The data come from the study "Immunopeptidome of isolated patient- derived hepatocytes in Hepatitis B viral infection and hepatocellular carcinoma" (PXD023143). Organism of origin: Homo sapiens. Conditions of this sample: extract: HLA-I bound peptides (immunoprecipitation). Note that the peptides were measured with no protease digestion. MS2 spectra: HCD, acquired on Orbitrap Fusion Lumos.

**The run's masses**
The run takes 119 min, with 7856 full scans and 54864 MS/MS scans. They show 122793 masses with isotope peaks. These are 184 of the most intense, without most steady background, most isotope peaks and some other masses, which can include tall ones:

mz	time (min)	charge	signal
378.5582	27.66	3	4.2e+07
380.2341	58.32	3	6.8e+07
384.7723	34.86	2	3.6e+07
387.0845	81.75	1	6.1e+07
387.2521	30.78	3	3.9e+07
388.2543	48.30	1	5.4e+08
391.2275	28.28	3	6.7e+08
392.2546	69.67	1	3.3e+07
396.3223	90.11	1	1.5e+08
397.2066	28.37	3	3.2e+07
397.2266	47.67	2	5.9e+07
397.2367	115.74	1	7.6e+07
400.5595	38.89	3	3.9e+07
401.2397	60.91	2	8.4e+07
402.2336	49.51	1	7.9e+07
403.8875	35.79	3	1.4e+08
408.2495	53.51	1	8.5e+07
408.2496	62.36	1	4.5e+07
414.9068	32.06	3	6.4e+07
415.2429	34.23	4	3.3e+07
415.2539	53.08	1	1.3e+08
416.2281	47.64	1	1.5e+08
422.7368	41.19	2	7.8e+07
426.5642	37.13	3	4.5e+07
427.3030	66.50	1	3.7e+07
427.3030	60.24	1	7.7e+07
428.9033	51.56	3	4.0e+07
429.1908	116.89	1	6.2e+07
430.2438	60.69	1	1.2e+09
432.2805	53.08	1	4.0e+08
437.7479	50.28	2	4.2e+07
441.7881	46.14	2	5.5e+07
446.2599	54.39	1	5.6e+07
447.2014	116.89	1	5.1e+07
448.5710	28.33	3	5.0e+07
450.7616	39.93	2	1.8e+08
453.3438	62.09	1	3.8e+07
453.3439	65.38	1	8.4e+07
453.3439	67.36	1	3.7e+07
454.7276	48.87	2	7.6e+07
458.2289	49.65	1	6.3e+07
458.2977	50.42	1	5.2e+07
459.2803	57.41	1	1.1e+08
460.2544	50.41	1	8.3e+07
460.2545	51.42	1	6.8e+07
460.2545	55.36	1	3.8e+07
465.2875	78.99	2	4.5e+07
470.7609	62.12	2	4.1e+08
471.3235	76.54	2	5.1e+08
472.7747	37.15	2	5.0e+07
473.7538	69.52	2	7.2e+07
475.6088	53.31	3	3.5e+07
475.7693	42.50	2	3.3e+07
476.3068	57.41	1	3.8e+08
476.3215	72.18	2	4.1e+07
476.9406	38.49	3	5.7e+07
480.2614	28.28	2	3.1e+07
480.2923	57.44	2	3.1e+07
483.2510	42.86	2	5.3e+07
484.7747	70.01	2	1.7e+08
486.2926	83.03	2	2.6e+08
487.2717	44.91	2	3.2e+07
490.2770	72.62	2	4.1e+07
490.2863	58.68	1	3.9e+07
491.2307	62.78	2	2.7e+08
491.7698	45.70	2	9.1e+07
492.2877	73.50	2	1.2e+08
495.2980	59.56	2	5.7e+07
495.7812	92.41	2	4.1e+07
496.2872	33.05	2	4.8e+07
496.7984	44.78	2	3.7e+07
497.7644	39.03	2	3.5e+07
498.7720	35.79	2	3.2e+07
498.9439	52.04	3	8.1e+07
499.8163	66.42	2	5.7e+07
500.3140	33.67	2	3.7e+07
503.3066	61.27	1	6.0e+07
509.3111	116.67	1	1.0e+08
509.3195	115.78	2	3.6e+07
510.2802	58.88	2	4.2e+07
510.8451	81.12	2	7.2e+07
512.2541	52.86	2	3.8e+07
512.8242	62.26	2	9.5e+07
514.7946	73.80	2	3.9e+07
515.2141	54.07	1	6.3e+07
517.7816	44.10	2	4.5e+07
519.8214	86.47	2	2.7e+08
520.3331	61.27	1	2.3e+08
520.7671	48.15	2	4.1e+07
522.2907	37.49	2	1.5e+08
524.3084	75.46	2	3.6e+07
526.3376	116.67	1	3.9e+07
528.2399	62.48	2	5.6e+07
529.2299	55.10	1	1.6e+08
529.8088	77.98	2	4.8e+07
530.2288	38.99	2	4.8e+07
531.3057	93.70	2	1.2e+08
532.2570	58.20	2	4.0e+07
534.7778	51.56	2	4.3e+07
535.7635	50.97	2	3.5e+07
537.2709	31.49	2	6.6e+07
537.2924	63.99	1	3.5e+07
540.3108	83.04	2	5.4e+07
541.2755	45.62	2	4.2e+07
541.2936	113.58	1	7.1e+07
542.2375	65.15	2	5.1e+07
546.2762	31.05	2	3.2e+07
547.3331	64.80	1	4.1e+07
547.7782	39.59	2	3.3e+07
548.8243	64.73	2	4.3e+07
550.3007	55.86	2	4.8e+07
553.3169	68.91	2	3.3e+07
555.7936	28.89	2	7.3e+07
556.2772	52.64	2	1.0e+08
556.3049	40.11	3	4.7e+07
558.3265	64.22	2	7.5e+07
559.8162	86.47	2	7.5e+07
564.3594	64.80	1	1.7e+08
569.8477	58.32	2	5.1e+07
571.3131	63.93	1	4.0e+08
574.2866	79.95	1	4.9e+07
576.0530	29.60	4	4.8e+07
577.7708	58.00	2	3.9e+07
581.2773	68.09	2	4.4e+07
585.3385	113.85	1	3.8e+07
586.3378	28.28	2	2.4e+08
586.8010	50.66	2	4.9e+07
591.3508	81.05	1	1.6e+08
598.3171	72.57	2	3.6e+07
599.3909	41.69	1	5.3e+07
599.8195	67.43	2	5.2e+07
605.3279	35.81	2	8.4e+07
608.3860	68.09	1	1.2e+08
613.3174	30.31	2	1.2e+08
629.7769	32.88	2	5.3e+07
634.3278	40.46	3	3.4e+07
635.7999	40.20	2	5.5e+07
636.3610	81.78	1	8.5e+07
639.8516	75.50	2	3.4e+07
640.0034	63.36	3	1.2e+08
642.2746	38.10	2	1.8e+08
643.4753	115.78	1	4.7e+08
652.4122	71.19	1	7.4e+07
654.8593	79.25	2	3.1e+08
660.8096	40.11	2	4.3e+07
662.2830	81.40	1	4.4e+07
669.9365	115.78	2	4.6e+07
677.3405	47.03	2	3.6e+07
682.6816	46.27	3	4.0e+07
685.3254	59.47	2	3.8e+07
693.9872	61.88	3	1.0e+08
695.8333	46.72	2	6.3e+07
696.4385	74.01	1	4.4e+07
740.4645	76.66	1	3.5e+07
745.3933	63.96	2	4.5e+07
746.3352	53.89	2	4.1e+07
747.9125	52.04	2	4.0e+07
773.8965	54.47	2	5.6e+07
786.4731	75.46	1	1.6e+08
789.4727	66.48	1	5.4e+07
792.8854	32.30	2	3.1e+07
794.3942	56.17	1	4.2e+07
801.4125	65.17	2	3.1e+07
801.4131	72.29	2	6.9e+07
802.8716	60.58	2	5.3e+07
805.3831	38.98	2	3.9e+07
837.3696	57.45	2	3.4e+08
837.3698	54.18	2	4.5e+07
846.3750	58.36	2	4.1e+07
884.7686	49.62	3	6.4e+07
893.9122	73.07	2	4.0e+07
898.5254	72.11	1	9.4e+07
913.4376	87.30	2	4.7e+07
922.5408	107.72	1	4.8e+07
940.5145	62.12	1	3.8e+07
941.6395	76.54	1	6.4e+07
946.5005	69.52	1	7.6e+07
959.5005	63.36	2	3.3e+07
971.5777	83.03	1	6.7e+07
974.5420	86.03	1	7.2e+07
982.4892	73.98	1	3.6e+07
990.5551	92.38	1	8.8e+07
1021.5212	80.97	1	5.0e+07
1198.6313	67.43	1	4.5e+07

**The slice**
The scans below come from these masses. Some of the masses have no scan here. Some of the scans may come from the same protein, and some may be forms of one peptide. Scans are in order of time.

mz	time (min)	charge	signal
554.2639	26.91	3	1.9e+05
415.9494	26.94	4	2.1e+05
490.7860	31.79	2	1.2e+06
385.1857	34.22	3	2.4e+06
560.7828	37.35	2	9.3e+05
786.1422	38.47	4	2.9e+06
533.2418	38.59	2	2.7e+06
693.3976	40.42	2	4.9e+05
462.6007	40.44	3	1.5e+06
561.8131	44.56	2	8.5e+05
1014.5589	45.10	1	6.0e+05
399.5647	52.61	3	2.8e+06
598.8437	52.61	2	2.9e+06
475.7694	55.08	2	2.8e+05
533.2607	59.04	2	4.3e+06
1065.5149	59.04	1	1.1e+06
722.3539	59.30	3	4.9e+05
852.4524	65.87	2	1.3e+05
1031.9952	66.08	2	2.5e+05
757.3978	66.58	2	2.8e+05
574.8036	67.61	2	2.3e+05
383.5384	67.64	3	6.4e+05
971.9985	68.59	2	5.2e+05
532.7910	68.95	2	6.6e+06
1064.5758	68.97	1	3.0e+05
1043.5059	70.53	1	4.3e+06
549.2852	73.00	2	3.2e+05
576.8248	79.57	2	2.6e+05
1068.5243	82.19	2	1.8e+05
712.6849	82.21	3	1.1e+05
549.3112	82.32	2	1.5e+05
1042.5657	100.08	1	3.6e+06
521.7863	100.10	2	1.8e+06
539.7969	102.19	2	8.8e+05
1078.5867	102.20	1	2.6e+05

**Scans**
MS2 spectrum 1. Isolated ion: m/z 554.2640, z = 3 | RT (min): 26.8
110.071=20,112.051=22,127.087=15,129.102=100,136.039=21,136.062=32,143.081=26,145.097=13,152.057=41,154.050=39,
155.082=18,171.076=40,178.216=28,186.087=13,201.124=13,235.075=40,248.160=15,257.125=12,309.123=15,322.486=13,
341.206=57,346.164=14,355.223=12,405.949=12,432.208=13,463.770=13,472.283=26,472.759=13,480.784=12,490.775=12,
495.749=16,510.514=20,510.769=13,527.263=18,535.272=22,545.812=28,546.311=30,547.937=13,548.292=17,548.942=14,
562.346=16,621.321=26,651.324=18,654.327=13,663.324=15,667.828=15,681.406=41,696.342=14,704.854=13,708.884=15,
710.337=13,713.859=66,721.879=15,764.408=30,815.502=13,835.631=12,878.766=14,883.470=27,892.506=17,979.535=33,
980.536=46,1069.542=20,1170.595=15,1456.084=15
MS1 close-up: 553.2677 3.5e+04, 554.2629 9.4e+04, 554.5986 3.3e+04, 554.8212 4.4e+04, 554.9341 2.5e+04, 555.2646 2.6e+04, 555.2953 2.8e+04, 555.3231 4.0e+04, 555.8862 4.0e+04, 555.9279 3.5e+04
Identified fragments: y2 +KT 248.16 | y6 681.41 | y6^2 341.21 | y8 +SD 883.47 | y9 +W 1069.54 | y9^2 535.27 | y10 +T 1170.60 | y11^2 +A 621.32 | y13^2 +GQ 713.86 | b2 +SM[+15.9949] 235.08 | y13-H2O^2 704.85 | b2-CH4SO 171.08 | int GQA 257.13 | int PHKAK 562.35 | imm H 110.07
Interpretation: SM[+15.9949]GQATWSDPHKAKT, 99%
Source protein: L-xylulose reductase (DCXR, Q7Z4W1)

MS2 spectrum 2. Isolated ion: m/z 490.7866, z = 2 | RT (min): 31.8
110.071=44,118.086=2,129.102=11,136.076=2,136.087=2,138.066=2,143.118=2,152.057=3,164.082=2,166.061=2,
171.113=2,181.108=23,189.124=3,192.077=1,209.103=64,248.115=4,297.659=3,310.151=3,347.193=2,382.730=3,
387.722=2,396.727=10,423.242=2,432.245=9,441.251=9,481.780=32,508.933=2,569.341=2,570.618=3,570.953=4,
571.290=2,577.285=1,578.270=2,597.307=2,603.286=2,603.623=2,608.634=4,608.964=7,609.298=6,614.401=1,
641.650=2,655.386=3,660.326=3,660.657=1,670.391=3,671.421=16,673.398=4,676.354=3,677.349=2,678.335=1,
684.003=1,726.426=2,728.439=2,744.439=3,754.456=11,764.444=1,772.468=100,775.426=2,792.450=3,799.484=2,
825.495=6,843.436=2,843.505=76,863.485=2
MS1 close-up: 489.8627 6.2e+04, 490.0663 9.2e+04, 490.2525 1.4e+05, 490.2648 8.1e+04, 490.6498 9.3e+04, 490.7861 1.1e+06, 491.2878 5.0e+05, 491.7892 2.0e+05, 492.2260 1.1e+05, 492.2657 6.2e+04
Identified fragments: y1 +V 118.09 | y2 +A 189.12 | y6 614.40 | y7 +G 671.42 | y8 +T 772.47 | y9 +A 843.51 | b2 +HA 209.10 | b3 +T 310.15 | b6^2 +GAR 297.66 | b7^2 +V 347.19 | b8 +V 792.45 | b8^2 396.73 | b9 +A 863.49 | b9^2 432.25 | y2-H2O 171.11 | y8-H2O 754.46 | y9-H2O 825.50 | b6-NH3 577.29 | b7-NH3 676.35 | b8-NH3 775.43 | b8-H2O^2 387.72 | b9-H2O^2 423.24 | a2 181.11 | prec-H2O^2 481.78 | imm H 110.07
Interpretation: HATGARVVAV, 99%
Source protein: L-xylulose reductase (DCXR, Q7Z4W1)

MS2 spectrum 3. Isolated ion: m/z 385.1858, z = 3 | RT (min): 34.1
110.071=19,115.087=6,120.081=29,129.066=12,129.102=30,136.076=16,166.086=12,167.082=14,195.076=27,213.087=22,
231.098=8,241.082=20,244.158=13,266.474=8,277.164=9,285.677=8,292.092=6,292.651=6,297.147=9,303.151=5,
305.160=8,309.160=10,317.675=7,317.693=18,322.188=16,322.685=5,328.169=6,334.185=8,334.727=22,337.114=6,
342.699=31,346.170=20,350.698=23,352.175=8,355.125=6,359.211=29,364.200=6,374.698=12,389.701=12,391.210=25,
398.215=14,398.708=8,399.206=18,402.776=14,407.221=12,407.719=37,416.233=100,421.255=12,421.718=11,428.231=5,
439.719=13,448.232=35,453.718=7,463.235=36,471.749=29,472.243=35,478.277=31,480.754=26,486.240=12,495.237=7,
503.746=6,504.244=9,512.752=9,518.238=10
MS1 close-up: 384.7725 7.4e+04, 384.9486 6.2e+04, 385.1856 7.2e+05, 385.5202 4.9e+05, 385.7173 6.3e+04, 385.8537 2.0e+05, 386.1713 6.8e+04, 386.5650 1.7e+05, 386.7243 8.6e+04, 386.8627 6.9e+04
Identified fragments: y1 +F 166.09 | y2 +R 322.19 | y3 +V 421.26 | y4 +G 478.28 | y5^2 +R 317.69 | y6^2 +M[+15.9949] 391.21 | y7^2 +N 448.23 | y8^2 +E 512.75 | y2-NH3 305.16 | y6-CH4SO^2 359.21 | y7-CH4SO^2 416.23 | y7-NH3^2 439.72 | y8-CH4SO^2 480.75 | y8-H2O^2 503.75 | y8-NH3^2 504.24 | b2-H2O 241.08 | b3-H2O 355.13 | a2 231.10 | imm F 120.08
Interpretation: EENM[+15.9949]RGVRF, 99%
Source protein: Elongation factor 2 (EEF2, P13639)

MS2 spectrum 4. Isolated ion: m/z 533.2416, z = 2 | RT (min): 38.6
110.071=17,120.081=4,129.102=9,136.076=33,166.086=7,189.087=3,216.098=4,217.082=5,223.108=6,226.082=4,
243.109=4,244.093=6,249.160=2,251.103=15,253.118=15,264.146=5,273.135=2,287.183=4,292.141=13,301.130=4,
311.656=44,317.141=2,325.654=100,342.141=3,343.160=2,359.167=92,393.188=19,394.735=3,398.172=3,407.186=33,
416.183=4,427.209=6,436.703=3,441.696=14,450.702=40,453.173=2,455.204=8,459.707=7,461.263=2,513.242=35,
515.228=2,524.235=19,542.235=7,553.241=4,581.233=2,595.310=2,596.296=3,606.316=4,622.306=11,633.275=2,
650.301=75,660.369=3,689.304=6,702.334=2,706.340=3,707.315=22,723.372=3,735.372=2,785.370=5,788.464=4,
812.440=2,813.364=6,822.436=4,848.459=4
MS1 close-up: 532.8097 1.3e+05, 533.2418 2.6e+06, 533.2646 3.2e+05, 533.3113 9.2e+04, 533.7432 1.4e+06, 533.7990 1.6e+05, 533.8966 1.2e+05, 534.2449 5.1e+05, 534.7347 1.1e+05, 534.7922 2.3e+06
Identified fragments: y1 +F 166.09 | y2 +S 253.12 | y3 +Y 416.18 | y4 +H 553.24 | y6 +PG 707.32 | b3 +RSD 359.17 | b5 +PG 513.24 | b6 +H 650.30 | b6^2 325.65 | b7 +Y 813.36 | b7^2 407.19 | b8^2 +S 450.70 | y3-H2O 398.17 | y6-H2O 689.30 | b3-NH3 342.14 | b6-NH3 633.28 | b6-NH3^2 317.14 | b8-H2O^2 441.70 | a6 622.31 | a7 785.37 | prec-H2O^2 524.24 | int YS-CO 223.11 | int YS 251.10 | int HY-CO 273.14 | int PGH 292.14 | int HY 301.13 | int PGHY 455.20 | int PGHYS 542.24 | imm H 110.07 | imm F 120.08 | imm Y 136.08
Interpretation: RSDPGHYSF, 99%
Source protein: Proteasome subunit beta type-8 (PSMB8, P28062)

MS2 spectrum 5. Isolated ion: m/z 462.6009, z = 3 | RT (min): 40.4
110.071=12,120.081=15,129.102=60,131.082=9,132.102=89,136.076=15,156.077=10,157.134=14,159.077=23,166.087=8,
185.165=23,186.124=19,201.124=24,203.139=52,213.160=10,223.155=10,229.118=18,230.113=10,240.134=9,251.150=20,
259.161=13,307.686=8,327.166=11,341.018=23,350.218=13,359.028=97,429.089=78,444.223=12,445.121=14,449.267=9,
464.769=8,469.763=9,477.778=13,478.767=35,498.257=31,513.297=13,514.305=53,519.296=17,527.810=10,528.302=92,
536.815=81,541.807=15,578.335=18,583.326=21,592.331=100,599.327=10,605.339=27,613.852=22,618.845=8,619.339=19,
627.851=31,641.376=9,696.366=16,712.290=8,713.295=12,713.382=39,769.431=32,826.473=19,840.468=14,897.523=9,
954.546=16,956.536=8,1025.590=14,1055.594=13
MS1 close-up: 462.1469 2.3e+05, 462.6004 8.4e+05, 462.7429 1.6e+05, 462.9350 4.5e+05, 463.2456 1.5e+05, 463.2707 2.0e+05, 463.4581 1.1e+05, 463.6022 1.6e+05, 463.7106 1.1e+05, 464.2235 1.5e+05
Identified fragments: y1 +L 132.10 | y2 +A 203.14 | b2 +TG 159.08 | b3 +A 230.11 | b11 956.54 | b11^2 478.77 | b12 +V 1055.59 | b12^2 528.30 | b13^2 +Q 592.33 | b14^2 +A 627.85 | y9-NH3 897.52 | b11-H2O^2 469.76 | b12-H2O^2 519.30 | b13-H2O^2 583.33 | b14-H2O^2 618.85 | b14-NH3^2 619.34 | a2 131.08
Interpretation: TGAGKGIGRGTVQAL, 90%
Source protein: L-xylulose reductase (DCXR, Q7Z4W1)

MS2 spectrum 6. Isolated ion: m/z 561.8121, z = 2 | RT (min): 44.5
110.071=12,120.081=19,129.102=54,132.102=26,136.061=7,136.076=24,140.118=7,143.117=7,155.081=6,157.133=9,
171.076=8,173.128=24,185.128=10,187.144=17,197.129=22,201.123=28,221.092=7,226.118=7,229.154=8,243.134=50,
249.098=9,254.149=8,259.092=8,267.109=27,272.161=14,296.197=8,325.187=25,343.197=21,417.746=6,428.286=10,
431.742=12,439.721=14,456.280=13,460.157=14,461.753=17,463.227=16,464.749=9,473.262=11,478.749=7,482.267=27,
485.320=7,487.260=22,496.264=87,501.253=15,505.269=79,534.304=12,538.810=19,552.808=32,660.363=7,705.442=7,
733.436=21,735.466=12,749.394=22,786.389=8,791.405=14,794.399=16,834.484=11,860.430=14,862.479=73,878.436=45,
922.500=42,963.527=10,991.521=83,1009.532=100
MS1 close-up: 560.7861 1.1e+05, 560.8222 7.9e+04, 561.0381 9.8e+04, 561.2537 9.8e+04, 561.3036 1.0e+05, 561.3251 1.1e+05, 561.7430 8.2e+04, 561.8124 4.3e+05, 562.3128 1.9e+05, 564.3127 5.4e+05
Identified fragments: y1 +I 132.10 | y6 794.40 | y7 +K 922.50 | y7^2 461.75 | y8 +S 1009.53 | y8^2 505.27 | b2 +IS 201.12 | b4 +KR 485.32 | b6 +TF 733.44 | b7 +E 862.48 | b7^2 431.74 | b8 +E 991.52 | b8^2 496.26 | y2-H2O 243.13 | b8-H2O^2 487.26 | a2 173.13 | a6 705.44 | a7 834.48 | a8 963.53 | prec-H2O^2 552.81 | int EE 259.09 | imm F 120.08
Interpretation: ISKRTFEEI, 99%
Source protein: Carboxypeptidase Q (CPQ, Q9Y646)

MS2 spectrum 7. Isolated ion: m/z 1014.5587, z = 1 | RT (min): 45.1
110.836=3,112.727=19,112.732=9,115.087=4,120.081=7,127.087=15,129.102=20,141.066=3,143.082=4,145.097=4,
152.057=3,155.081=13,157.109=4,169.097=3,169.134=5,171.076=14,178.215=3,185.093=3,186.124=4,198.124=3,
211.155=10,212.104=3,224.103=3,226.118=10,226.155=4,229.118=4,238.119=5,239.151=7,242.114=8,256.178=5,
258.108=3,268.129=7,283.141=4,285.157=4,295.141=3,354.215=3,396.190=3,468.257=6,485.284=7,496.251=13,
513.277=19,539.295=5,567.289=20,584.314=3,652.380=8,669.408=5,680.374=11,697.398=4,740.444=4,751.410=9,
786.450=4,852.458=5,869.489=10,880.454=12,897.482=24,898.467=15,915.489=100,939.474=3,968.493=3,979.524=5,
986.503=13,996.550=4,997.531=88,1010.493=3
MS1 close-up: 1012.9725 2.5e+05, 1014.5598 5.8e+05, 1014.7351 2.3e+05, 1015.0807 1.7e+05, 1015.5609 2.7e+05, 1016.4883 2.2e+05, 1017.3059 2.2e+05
Identified fragments: -
Interpretation: none found

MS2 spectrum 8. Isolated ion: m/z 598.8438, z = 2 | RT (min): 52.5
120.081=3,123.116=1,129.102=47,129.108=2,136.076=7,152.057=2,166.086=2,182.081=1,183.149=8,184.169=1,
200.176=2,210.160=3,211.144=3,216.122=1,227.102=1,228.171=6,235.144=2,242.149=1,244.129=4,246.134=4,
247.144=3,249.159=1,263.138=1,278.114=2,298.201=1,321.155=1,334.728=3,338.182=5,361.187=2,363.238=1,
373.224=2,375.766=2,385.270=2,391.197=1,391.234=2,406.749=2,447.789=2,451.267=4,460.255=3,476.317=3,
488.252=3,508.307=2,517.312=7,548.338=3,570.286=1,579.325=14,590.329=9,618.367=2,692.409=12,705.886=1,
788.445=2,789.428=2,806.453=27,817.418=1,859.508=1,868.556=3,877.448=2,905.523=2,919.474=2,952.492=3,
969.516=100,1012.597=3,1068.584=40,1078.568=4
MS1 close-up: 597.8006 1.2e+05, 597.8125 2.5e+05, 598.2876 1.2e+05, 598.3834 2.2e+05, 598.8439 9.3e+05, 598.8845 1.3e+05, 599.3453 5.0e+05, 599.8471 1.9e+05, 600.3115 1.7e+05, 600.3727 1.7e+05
Identified fragments: y1 +Y 182.08 | y2 +R 338.18 | y3 +I 451.27 | y4 +Q 579.33 | y5 +I 692.41 | y6 +N 806.45 | y7 +Y 969.52 | y8 +V 1068.58 | b2 +KV 228.17 | b3 +Y 391.23 | b5 +NI 618.37 | b7 +QI 859.51 | b8^2 +R 508.31 | y2-NH3 321.16 | y6-NH3 789.43 | y7-NH3 952.49 | b2-H2O 210.16 | b2-NH3 211.14 | b3-H2O 373.22 | b4-NH3 488.25 | a2 200.18 | a3 363.24 | prec-NH3^2 590.33 | int VY-CO 235.14 | int IQ 242.15 | int VY 263.14 | int YN 278.11 | int YNI 391.20 | imm Y 136.08
Interpretation: KVYNIQIRY, 99%
Source protein: Lymphocyte cytosolic protein 2 (LCP2, Q13094)

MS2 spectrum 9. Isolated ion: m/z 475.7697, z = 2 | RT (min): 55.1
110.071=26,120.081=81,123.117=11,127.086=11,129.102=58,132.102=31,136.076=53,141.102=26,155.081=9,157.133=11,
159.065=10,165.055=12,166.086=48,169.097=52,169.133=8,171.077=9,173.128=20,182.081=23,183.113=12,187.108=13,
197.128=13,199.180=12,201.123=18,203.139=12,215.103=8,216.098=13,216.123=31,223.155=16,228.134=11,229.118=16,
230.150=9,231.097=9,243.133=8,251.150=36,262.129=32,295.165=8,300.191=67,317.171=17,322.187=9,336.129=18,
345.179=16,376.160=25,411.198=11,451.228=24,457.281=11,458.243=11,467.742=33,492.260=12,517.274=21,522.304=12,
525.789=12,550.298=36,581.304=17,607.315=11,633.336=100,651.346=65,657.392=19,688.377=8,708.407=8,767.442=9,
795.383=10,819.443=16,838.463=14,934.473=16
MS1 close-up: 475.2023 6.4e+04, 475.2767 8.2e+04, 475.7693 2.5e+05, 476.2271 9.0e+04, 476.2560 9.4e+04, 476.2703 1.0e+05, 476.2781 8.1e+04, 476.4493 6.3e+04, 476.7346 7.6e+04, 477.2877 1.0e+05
Identified fragments: y1 +L 132.10 | y2 +A 203.14 | y3 +P 300.19 | b2 +HL 251.15 | b3 +A 322.19 | b4 +E 451.23 | b5 +V 550.30 | b6 +T 651.35 | b8 +PA 819.44 | b6-H2O 633.34 | b6-H2O^2 317.17 | a2 223.16 | a5 522.30 | imm H 110.07
Interpretation: HLAEVTPAL, 99%
Source protein: Leucine-rich melanocyte differentiation-associated protein (LRMDA, Q9H2I8)

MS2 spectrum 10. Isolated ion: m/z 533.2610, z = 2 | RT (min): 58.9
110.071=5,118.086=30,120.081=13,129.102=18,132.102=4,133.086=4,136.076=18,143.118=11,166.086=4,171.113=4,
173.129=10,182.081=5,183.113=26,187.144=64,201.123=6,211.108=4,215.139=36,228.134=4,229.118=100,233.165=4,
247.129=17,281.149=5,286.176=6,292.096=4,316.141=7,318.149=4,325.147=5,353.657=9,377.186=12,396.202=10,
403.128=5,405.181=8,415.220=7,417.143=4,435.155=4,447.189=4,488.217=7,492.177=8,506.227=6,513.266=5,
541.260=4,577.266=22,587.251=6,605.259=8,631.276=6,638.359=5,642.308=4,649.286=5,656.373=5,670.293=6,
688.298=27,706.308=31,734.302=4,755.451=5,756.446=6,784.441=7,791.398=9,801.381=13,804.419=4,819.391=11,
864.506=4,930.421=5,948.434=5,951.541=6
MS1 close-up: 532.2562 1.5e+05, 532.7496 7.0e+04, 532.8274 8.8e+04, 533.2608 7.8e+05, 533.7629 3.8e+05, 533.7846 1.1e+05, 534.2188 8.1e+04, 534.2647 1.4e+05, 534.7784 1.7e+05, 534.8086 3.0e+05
Identified fragments: y1 +V 118.09 | y2 +E 247.13 | b2 +TL 215.14 | b3 +A 286.18 | b4 +E 415.22 | b6 +SM[+15.9949] 649.29 | b7 +G 706.31 | b8 +I 819.39 | b9 +E 948.43 | y2-H2O 229.12 | b6-H2O 631.28 | b7-CH4SO 642.31 | b7-H2O 688.30 | b8-H2O 801.38 | b9-H2O 930.42 | a2 187.14 | a8 791.40 | int GI-CO 143.12 | int GI 171.11 | int SM[+15.9949]G 292.10 | int M[+15.9949]GI 318.15 | int SM[+15.9949]GI 405.18 | int AESM[+15.9949] 435.16 | int M[+15.9949]GIE 447.19
Interpretation: TLAESM[+15.9949]GIEV, 99%
Source protein: Tyrosine aminotransferase (TAT, P17735)

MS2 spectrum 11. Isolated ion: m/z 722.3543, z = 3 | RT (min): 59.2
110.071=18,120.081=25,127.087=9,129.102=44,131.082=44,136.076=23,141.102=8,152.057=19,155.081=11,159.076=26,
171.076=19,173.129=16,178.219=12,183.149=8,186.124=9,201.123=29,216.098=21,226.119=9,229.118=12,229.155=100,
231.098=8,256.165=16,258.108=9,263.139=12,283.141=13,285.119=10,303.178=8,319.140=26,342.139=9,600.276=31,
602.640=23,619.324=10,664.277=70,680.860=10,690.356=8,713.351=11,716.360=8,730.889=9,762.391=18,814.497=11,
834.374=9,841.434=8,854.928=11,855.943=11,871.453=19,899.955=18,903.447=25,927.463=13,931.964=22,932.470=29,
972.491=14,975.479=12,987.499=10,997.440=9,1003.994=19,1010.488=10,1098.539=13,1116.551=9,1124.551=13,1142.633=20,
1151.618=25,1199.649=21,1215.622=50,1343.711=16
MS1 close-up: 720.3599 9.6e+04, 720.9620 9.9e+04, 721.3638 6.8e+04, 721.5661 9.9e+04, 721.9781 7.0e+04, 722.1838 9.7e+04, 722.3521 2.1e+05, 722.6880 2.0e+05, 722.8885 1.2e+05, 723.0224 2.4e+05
Identified fragments: y2 +HY 319.14 | y5 +PTM[+15.9949] 664.28 | y11^2 680.86 | y12^2 +Y 762.39 | y14^2 +GQ 854.93 | y15^2 +P 903.45 | y16^2 +G 931.96 | y17^2 +S 975.48 | y18^2 +G 1003.99 | b2 +SA 159.08 | b3 +G 216.10 | y5-CH4SO 600.28 | y15-CH4SO^2 871.45 | b4-H2O 285.12 | b5-H2O 342.14 | b17-H2O^2 841.43 | a2 131.08 | int PGQ 283.14 | imm H 110.07 | imm Y 136.08 | y16^2 isotope 932.47
Interpretation: SAGSGPGQYLQRSIVPTM[+15.9949]HY, 90%
Source protein: Carnitine O-palmitoyltransferase 2, mitochondrial (CPT2, P23786)

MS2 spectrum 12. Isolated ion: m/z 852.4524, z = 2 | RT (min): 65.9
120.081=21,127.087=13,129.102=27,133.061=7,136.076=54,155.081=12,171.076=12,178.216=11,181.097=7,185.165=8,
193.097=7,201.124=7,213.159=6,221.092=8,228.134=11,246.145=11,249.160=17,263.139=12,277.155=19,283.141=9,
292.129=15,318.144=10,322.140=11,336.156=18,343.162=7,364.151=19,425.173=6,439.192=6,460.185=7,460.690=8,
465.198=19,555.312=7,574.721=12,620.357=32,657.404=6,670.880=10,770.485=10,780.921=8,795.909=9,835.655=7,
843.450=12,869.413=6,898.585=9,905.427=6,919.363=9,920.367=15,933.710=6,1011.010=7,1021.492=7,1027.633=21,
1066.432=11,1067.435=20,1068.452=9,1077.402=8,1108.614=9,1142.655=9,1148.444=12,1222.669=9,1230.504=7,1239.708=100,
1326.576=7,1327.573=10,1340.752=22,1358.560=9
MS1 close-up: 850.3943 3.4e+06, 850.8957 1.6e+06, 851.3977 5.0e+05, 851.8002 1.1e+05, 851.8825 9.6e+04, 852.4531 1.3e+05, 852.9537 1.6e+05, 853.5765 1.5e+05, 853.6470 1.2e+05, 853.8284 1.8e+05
Identified fragments: y5 657.40 | y6 +L 770.49 | y7 +K 898.59 | y8 +E 1027.63 | y9 +D 1142.66 | y10 +P 1239.71 | y10^2 620.36 | y11 +T 1340.75 | y11^2 670.88 | y13^2 +GY 780.92 | b3 +[+42.0106]-TGY 364.15 | b4 +T 465.20 | y10-NH3 1222.67 | a3 336.16 | prec-H2O^2 843.45 | int GY-CO 193.10 | int GY 221.09 | int GYT 322.14 | imm Y 136.08
Interpretation: [+42.0106]-TGYTPDEKLRLQQL, 99%
Source protein: NADH dehydrogenase [ubiquinone] 1 beta subcomplex subunit 6 (NDUFB6, O95139)

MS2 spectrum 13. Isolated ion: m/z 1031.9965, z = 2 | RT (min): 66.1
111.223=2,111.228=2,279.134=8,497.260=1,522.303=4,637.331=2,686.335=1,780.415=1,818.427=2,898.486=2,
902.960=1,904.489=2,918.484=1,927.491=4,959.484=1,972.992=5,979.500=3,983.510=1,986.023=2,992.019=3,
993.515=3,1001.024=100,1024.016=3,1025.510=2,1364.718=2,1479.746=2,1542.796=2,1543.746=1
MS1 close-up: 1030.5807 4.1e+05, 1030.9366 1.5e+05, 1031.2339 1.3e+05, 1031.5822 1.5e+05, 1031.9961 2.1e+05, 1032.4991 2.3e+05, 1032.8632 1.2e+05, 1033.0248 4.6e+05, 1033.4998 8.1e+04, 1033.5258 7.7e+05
Identified fragments: y2 +PY 279.13 | y17^2 902.96 | b6 686.34 | b8 +LV 898.49
Interpretation: EEGKEILVGDVGQTVDDPY, 60%; or none of these, 40%
Source protein: Cofilin-1 (CFL1, P23528), if the peptide is right

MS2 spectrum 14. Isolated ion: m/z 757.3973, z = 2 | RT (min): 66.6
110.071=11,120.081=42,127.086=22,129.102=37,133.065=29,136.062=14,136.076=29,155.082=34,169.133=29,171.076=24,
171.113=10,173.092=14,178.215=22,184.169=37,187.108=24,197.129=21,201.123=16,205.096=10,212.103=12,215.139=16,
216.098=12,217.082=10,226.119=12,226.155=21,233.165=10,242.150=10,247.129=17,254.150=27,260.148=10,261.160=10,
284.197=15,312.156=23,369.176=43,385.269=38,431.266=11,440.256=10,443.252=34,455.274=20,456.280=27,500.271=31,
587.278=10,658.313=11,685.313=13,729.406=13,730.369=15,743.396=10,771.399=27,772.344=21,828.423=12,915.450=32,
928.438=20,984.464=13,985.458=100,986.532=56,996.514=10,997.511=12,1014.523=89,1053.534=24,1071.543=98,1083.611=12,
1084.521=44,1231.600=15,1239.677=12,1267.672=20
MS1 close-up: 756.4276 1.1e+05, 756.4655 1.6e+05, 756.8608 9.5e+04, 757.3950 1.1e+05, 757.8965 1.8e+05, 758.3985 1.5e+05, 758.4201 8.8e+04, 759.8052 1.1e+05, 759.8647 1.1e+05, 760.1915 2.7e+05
Identified fragments: y2 +DL 247.13 | y4 +PV 443.25 | y5 +G 500.27 | y8 +GSV 743.40 | y11 +RAL 1083.61 | b5 587.28 | b6 +A 658.31 | b7 +L 771.40 | b8 +G 828.42 | b9 +S 915.45 | b10 +V 1014.52 | b11 +G 1071.54 | b13 +PV 1267.67 | b10-H2O 996.51 | b10-NH3 997.51 | b11-H2O 1053.53 | a2 173.09 | a10 986.53 | a13 1239.68 | int ALG 242.15 | int VGP 254.15 | int PVD 312.16 | int GPVD 369.18
Interpretation: EATERALGSVGPVDL, 99%
Source protein: L-xylulose reductase (DCXR, Q7Z4W1)

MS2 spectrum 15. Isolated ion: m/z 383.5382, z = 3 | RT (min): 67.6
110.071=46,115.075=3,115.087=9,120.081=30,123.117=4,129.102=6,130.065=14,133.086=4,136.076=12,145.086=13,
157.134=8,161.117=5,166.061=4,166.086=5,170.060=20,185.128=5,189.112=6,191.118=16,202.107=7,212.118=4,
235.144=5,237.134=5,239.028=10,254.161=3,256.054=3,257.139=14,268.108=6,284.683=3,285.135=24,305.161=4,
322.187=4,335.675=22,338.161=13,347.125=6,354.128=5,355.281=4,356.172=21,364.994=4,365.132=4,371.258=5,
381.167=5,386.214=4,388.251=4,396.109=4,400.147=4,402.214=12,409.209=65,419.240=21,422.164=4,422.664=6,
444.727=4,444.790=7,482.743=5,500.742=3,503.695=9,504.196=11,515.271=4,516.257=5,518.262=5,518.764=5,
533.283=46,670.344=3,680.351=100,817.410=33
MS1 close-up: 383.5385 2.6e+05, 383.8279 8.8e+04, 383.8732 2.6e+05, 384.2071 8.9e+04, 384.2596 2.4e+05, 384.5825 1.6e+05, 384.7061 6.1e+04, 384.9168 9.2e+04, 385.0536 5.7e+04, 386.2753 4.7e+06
Identified fragments: y1 +F 166.09 | y2 +R 322.19 | y3 +P 419.24 | y4 +N 533.28 | y5 +F 680.35 | y6 +H 817.41 | y6^2 409.21 | y7^2 +F 482.74 | y8^2 +A 518.26 | b2 +IA 185.13 | y2-NH3 305.16 | y3-NH3 402.21 | y4-H2O 515.27 | y4-NH3 516.26 | a2 157.13 | int PR 254.16 | int FH-CO 257.14 | int FH 285.14 | int AFH 356.17 | imm H 110.07 | imm F 120.08 | y8^2 isotope 518.76
Interpretation: IAFHFNPRF, 99%
Source protein: Galectin-9 (LGALS9, O00182) (or a close relative)

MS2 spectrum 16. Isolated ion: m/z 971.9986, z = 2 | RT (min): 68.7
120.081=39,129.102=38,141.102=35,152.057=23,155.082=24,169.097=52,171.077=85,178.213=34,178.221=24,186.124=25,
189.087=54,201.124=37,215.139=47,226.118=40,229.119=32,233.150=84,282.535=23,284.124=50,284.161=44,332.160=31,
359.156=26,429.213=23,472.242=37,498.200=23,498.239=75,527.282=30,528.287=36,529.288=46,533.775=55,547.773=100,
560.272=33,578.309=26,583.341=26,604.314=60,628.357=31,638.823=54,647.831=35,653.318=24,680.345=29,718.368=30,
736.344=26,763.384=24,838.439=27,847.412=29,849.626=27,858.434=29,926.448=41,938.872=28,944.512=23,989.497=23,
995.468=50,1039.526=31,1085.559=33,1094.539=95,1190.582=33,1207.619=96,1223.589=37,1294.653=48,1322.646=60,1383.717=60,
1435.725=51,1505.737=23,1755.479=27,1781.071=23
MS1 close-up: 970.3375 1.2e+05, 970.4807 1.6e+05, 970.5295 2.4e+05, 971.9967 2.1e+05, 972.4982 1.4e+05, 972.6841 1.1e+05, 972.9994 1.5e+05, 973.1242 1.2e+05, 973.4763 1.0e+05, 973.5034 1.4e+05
Identified fragments: y2 +TL 233.15 | y10 1085.56 | y13 +GQI 1383.72 | b2 +LD 229.12 | b5 +PAY 560.27 | b8 +GQI 858.43 | b11 +NHN 1223.59 | b12 +V 1322.65 | b13 +L 1435.73 | b13^2 718.37 | y2-H2O 215.14 | b12-NH3^2 653.32 | b14-NH3 1505.74 | b16-NH3^2 847.41 | a2 201.12 | a12 1294.65 | int DPA 284.12 | int PAY 332.16
Interpretation: LDPAYGQINHNVLSTSTL, 90%
Source protein: Carnitine O-palmitoyltransferase 2, mitochondrial (CPT2, P23786)

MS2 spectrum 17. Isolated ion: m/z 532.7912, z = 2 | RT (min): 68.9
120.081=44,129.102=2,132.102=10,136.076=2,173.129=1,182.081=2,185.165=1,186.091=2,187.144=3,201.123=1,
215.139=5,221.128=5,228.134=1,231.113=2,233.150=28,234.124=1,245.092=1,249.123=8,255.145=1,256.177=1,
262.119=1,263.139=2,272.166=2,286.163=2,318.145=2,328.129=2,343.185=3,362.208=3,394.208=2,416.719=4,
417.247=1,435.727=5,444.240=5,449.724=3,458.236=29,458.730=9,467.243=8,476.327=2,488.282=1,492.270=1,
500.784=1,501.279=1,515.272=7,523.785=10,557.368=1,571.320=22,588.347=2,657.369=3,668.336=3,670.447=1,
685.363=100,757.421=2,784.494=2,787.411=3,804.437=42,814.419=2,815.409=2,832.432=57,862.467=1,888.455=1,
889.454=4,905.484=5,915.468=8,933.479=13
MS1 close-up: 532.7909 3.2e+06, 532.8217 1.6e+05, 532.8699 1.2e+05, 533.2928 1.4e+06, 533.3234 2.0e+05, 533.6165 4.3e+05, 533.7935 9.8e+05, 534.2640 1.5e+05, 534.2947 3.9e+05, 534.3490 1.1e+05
Identified fragments: y1 +L 132.10 | y2 +T 233.15 | b2 +RV 256.18 | b4 +SD 458.24 | b5 +I 571.32 | b5^2 286.16 | b6 +N 685.36 | b6^2 343.19 | b7 +F 832.43 | b7^2 416.72 | b8 +T 933.48 | b8^2 467.24 | y2-H2O 215.14 | y3-H2O 362.21 | b6-NH3 668.34 | b7-H2O 814.42 | b7-NH3 815.41 | b8-H2O 915.47 | b8-NH3^2 458.73 | a6 657.37 | a7 804.44 | a8 905.48 | prec-H2O^2 523.79 | int FT-CO 221.13 | int IN 228.13 | int FT-H2O 231.11 | int NF-CO 234.12 | int FT 249.12 | int NF 262.12 | imm F 120.08
Interpretation: RVSDINFTL, 99%
Source protein: Serine/threonine-protein phosphatase 6 regulatory subunit 3 (PPP6R3, Q5H9R7)

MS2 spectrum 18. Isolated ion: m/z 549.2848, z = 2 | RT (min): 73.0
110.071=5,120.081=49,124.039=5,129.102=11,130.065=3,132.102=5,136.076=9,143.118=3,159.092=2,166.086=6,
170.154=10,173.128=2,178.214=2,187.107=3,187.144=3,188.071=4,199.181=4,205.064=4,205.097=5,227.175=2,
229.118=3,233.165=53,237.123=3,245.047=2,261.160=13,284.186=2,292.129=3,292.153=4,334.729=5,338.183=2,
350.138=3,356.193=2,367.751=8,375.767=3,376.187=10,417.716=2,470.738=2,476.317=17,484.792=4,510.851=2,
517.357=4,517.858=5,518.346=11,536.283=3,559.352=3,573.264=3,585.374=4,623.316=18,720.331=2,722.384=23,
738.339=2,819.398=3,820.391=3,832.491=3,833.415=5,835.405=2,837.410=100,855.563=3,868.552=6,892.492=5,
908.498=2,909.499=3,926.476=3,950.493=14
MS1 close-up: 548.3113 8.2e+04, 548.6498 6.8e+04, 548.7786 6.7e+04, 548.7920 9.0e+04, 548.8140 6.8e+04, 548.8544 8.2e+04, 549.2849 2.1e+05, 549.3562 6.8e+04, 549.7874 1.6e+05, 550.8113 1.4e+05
Identified fragments: y4 536.28 | y5 +S 623.32 | y6 +V 722.38 | y7 +D 837.41 | y8 +L 950.49 | b2 +FL 261.16 | b3 +D 376.19 | b7 833.42 | y7-H2O 819.40 | y7-NH3 820.39 | a2 233.17 | int VS 187.11 | int LD 229.12 | imm F 120.08
Interpretation: FLDVSRDFV, 99%
Source protein: F-box/WD repeat-containing protein 5 (FBXW5, Q969U6)

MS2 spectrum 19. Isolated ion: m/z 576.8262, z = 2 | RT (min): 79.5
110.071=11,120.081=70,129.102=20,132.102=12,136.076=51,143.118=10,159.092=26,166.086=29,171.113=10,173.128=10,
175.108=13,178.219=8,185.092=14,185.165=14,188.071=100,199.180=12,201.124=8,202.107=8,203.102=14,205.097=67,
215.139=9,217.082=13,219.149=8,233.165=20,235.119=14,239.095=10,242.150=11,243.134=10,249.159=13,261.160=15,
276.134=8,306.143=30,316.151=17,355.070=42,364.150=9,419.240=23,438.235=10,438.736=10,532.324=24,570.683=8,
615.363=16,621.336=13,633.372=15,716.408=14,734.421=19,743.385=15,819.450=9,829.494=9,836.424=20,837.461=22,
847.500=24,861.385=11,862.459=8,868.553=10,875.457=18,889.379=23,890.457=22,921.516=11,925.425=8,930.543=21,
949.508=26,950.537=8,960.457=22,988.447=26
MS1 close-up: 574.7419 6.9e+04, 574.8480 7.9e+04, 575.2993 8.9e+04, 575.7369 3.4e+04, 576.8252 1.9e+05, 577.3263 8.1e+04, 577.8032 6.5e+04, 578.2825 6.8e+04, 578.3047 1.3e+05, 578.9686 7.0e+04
Identified fragments: y1 +W 205.10 | y2 +T 306.14 | y7 837.46 | y7^2 419.24 | y8 +I 950.54 | b2 +TT 203.10 | b6 621.34 | b7 +L 734.42 | b8 +L 847.50 | y7-H2O 819.45 | b2-H2O 185.09 | b7-H2O 716.41 | b8-H2O 829.49 | b9-H2O 930.54 | a2 175.11 | int PHALL 532.32 | int PHALLT 633.37 | imm H 110.07 | imm W 159.09
Interpretation: TTIPHALLTW, 95%
Source protein: Brefeldin A-inhibited guanine nucleotide-exchange protein 1 (ARFGEF1, Q9Y6D6)

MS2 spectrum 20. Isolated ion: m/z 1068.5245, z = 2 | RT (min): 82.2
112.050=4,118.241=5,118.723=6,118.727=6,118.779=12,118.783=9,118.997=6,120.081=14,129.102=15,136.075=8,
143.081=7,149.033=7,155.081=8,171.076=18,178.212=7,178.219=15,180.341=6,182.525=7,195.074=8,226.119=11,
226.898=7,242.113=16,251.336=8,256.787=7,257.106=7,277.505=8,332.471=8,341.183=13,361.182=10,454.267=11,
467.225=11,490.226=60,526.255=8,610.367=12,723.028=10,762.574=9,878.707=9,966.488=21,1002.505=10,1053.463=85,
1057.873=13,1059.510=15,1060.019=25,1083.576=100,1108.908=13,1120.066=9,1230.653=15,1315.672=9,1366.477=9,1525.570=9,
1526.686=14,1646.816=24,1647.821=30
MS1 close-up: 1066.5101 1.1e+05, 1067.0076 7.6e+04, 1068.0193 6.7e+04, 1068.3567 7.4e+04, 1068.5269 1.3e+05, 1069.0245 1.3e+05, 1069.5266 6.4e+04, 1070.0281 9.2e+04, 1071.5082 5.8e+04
Identified fragments: y3 +RAD 361.18 | y4 +E 490.23 | y9 1053.46 | y14 1526.69 | b2 +[+42.0106]-AQ 242.11 | b3 +V 341.18 | b4 +L 454.27 | b5 +R 610.37 | b10 1083.58 | b11 +F 1230.65 | b15 1646.82 | b17^2 +ER 966.49 | prec-H2O^2 1059.51 | prec-NH3^2 1060.02 | int PG 155.08 | imm F 120.08 | b15 isotope 1647.82
Interpretation: [+42.0106]-AQVLRGTVTDFPGFDERAD, 99%
Source protein: Annexin A5 (ANXA5, P08758)

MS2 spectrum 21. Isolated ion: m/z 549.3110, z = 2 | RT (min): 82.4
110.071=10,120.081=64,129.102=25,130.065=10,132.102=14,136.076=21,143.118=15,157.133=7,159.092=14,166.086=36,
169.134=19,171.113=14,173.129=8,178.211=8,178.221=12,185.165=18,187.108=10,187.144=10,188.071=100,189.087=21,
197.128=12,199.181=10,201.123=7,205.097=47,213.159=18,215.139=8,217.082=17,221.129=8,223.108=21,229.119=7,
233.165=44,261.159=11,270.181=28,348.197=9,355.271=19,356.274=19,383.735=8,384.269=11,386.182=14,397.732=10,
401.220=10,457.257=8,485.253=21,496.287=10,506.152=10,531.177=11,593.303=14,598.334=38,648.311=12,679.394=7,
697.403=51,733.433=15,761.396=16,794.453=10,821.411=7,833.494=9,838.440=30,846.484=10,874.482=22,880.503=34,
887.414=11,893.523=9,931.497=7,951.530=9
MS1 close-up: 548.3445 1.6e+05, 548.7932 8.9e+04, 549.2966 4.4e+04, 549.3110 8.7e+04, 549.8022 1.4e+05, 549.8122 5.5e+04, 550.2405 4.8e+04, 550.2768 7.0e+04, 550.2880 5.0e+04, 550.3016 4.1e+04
Identified fragments: y1 +W 205.10 | y3 +PV 401.22 | b3 +FTH 386.18 | b4 +V 485.25 | b5 +L 598.33 | b6 +V 697.40 | b7 +P 794.45 | b7^2 397.73 | b8 +V 893.52 | b6-H2O 679.39 | a2 221.13 | a4 457.26 | imm H 110.07 | imm F 120.08 | imm W 159.09
Interpretation: FTHVLVPVW, 99%
Source protein: NADH dehydrogenase [ubiquinone] 1 beta subcomplex subunit 6 (NDUFB6, O95139)

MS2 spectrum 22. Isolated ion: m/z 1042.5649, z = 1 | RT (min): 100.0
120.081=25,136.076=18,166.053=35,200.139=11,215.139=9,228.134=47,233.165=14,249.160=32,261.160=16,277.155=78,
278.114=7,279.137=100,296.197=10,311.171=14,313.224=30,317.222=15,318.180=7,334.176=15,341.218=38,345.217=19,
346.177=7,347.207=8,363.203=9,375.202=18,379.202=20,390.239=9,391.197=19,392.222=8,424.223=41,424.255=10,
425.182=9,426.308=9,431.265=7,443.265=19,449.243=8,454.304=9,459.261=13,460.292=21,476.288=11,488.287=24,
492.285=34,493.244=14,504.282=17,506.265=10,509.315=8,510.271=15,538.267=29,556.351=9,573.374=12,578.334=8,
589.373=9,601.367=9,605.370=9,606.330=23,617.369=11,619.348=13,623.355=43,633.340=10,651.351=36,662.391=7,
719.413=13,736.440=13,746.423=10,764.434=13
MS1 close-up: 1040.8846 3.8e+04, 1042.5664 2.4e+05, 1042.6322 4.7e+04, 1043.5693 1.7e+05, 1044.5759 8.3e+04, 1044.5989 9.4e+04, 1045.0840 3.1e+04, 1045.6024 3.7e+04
Identified fragments: y1 +M[+15.9949] 166.05 | y2 +L 279.14 | y3 +I 392.22 | y4 +G 449.24 | y5 +G 506.27 | y6 +L 619.35 | b2 +YL 277.16 | b3 +F 424.22 | b6 +LGG 651.35 | b7 +I 764.43 | y2-CH4SO 215.14 | b6-H2O 633.34 | b7-H2O 746.42 | a2 249.16 | a6 623.36 | a7 736.44 | int LGG 228.13 | int FLG 318.18 | int LGGI 341.22 | int FLGG 375.20 | int LFLG 431.27 | imm F 120.08 | imm Y 136.08
Interpretation: YLFLGGILM[+15.9949], 99%
Source protein: Bax inhibitor 1 (TMBIM6, P55061)

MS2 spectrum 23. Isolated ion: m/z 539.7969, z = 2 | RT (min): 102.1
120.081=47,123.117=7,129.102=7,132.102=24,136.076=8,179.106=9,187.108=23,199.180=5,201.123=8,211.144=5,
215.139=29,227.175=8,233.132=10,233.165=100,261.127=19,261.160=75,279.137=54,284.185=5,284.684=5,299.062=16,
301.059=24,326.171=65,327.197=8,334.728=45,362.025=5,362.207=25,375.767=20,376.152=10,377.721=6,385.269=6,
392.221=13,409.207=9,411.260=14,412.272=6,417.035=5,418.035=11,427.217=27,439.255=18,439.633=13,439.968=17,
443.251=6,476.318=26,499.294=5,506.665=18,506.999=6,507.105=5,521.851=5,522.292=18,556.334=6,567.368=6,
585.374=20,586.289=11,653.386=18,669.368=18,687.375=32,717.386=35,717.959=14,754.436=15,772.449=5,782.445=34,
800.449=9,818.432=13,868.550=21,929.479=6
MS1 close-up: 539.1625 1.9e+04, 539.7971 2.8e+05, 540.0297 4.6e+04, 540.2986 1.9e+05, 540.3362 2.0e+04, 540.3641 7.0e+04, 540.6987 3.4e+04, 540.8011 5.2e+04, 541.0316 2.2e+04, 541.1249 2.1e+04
Identified fragments: y1 +L 132.10 | y2 +M[+15.9949] 279.14 | y3 +I 392.22 | y6 +PLD 717.39 | y7 +T 818.43 | b2 +FL 261.16 | b3 +T 362.21 | b6 +PLD 687.38 | b7 +I 800.45 | y2-CH4SO 215.14 | y2-H2O 261.13 | y4-CH4SO 443.25 | y5-CH4SO 556.33 | y6-CH4SO 653.39 | y7-CH4SO 754.44 | b7-H2O 782.45 | b8-H2O 929.48 | a2 233.17 | int PL 211.14 | int PLD 326.17 | int DIM[+15.9949] 376.15 | int TPLD 427.22 | int PLDI 439.26 | int PLDIM[+15.9949] 586.29 | imm F 120.08
Interpretation: FLTPLDIM[+15.9949]L, 99%
Source protein: 3',5'-cyclic-AMP phosphodiesterase 7B (PDE7B, Q9NP56)

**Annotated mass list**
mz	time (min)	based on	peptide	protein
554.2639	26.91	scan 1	SM[+15.9949]GQATWSDPHKAKT	DCXR
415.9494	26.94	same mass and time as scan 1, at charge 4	SM[+15.9949]GQATWSDPHKAKT	DCXR
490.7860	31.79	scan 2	HATGARVVAV	DCXR
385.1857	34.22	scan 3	EENM[+15.9949]RGVRF	EEF2
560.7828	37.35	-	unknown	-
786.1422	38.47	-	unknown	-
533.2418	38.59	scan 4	RSDPGHYSF	PSMB8
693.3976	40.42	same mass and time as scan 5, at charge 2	TGAGKGIGRGTVQAL	DCXR
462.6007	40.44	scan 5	TGAGKGIGRGTVQAL	DCXR
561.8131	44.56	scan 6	ISKRTFEEI	CPQ
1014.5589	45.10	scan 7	unknown	-
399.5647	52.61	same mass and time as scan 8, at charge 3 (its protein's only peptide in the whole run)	KVYNIQIRY	LCP2 (rests on one peptide)
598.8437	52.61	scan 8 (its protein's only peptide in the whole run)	KVYNIQIRY	LCP2 (rests on one peptide)
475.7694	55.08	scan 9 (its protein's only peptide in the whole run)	HLAEVTPAL	LRMDA (rests on one peptide)
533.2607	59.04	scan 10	TLAESM[+15.9949]GIEV	TAT
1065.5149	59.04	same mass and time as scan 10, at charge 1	TLAESM[+15.9949]GIEV	TAT
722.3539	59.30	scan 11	SAGSGPGQYLQRSIVPTM[+15.9949]HY	CPT2
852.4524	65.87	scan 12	[+42.0106]-TGYTPDEKLRLQQL	NDUFB6
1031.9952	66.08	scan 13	EEGKEILVGDVGQTVDDPY (uncertain)	CFL1, if the peptide is right
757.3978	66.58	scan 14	EATERALGSVGPVDL	DCXR
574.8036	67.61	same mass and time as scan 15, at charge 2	IAFHFNPRF	LGALS9 (or a close relative)
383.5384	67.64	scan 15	IAFHFNPRF	LGALS9 (or a close relative)
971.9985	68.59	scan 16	LDPAYGQINHNVLSTSTL	CPT2
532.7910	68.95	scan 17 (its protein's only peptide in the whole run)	RVSDINFTL	PPP6R3 (rests on one peptide)
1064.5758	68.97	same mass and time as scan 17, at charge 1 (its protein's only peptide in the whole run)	RVSDINFTL	PPP6R3 (rests on one peptide)
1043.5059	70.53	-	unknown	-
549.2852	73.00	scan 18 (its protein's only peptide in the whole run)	FLDVSRDFV	FBXW5 (rests on one peptide)
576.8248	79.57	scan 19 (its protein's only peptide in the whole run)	TTIPHALLTW	ARFGEF1 (rests on one peptide)
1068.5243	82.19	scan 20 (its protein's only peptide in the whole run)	[+42.0106]-AQVLRGTVTDFPGFDERAD	ANXA5 (rests on one peptide)
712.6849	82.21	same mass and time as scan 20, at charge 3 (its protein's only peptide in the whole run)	[+42.0106]-AQVLRGTVTDFPGFDERAD	ANXA5 (rests on one peptide)
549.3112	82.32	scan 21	FTHVLVPVW	NDUFB6
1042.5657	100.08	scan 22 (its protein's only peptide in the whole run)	YLFLGGILM[+15.9949]	TMBIM6 (rests on one peptide)
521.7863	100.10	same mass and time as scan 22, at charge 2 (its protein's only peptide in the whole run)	YLFLGGILM[+15.9949]	TMBIM6 (rests on one peptide)
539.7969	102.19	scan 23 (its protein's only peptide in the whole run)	FLTPLDIM[+15.9949]L	PDE7B (rests on one peptide)
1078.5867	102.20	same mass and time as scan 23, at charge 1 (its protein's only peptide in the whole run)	FLTPLDIM[+15.9949]L	PDE7B (rests on one peptide)

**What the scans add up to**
- Scans 1, 2, 5 and 14: 4 peptides of L-xylulose reductase (DCXR, Q7Z4W1). These scans cover residues 13-37, 65-79 and 185-199 of its 244 residues.
- Scans 11 and 16: 2 peptides of Carnitine O-palmitoyltransferase 2, mitochondrial (CPT2, P23786). These scans cover residues 26-45 and 575-592 of its 658 residues.
- Scans 12 and 21: 2 peptides of NADH dehydrogenase [ubiquinone] 1 beta subcomplex subunit 6 (NDUFB6, O95139). These scans cover residues 2-15 and 72-80 of its 128 residues.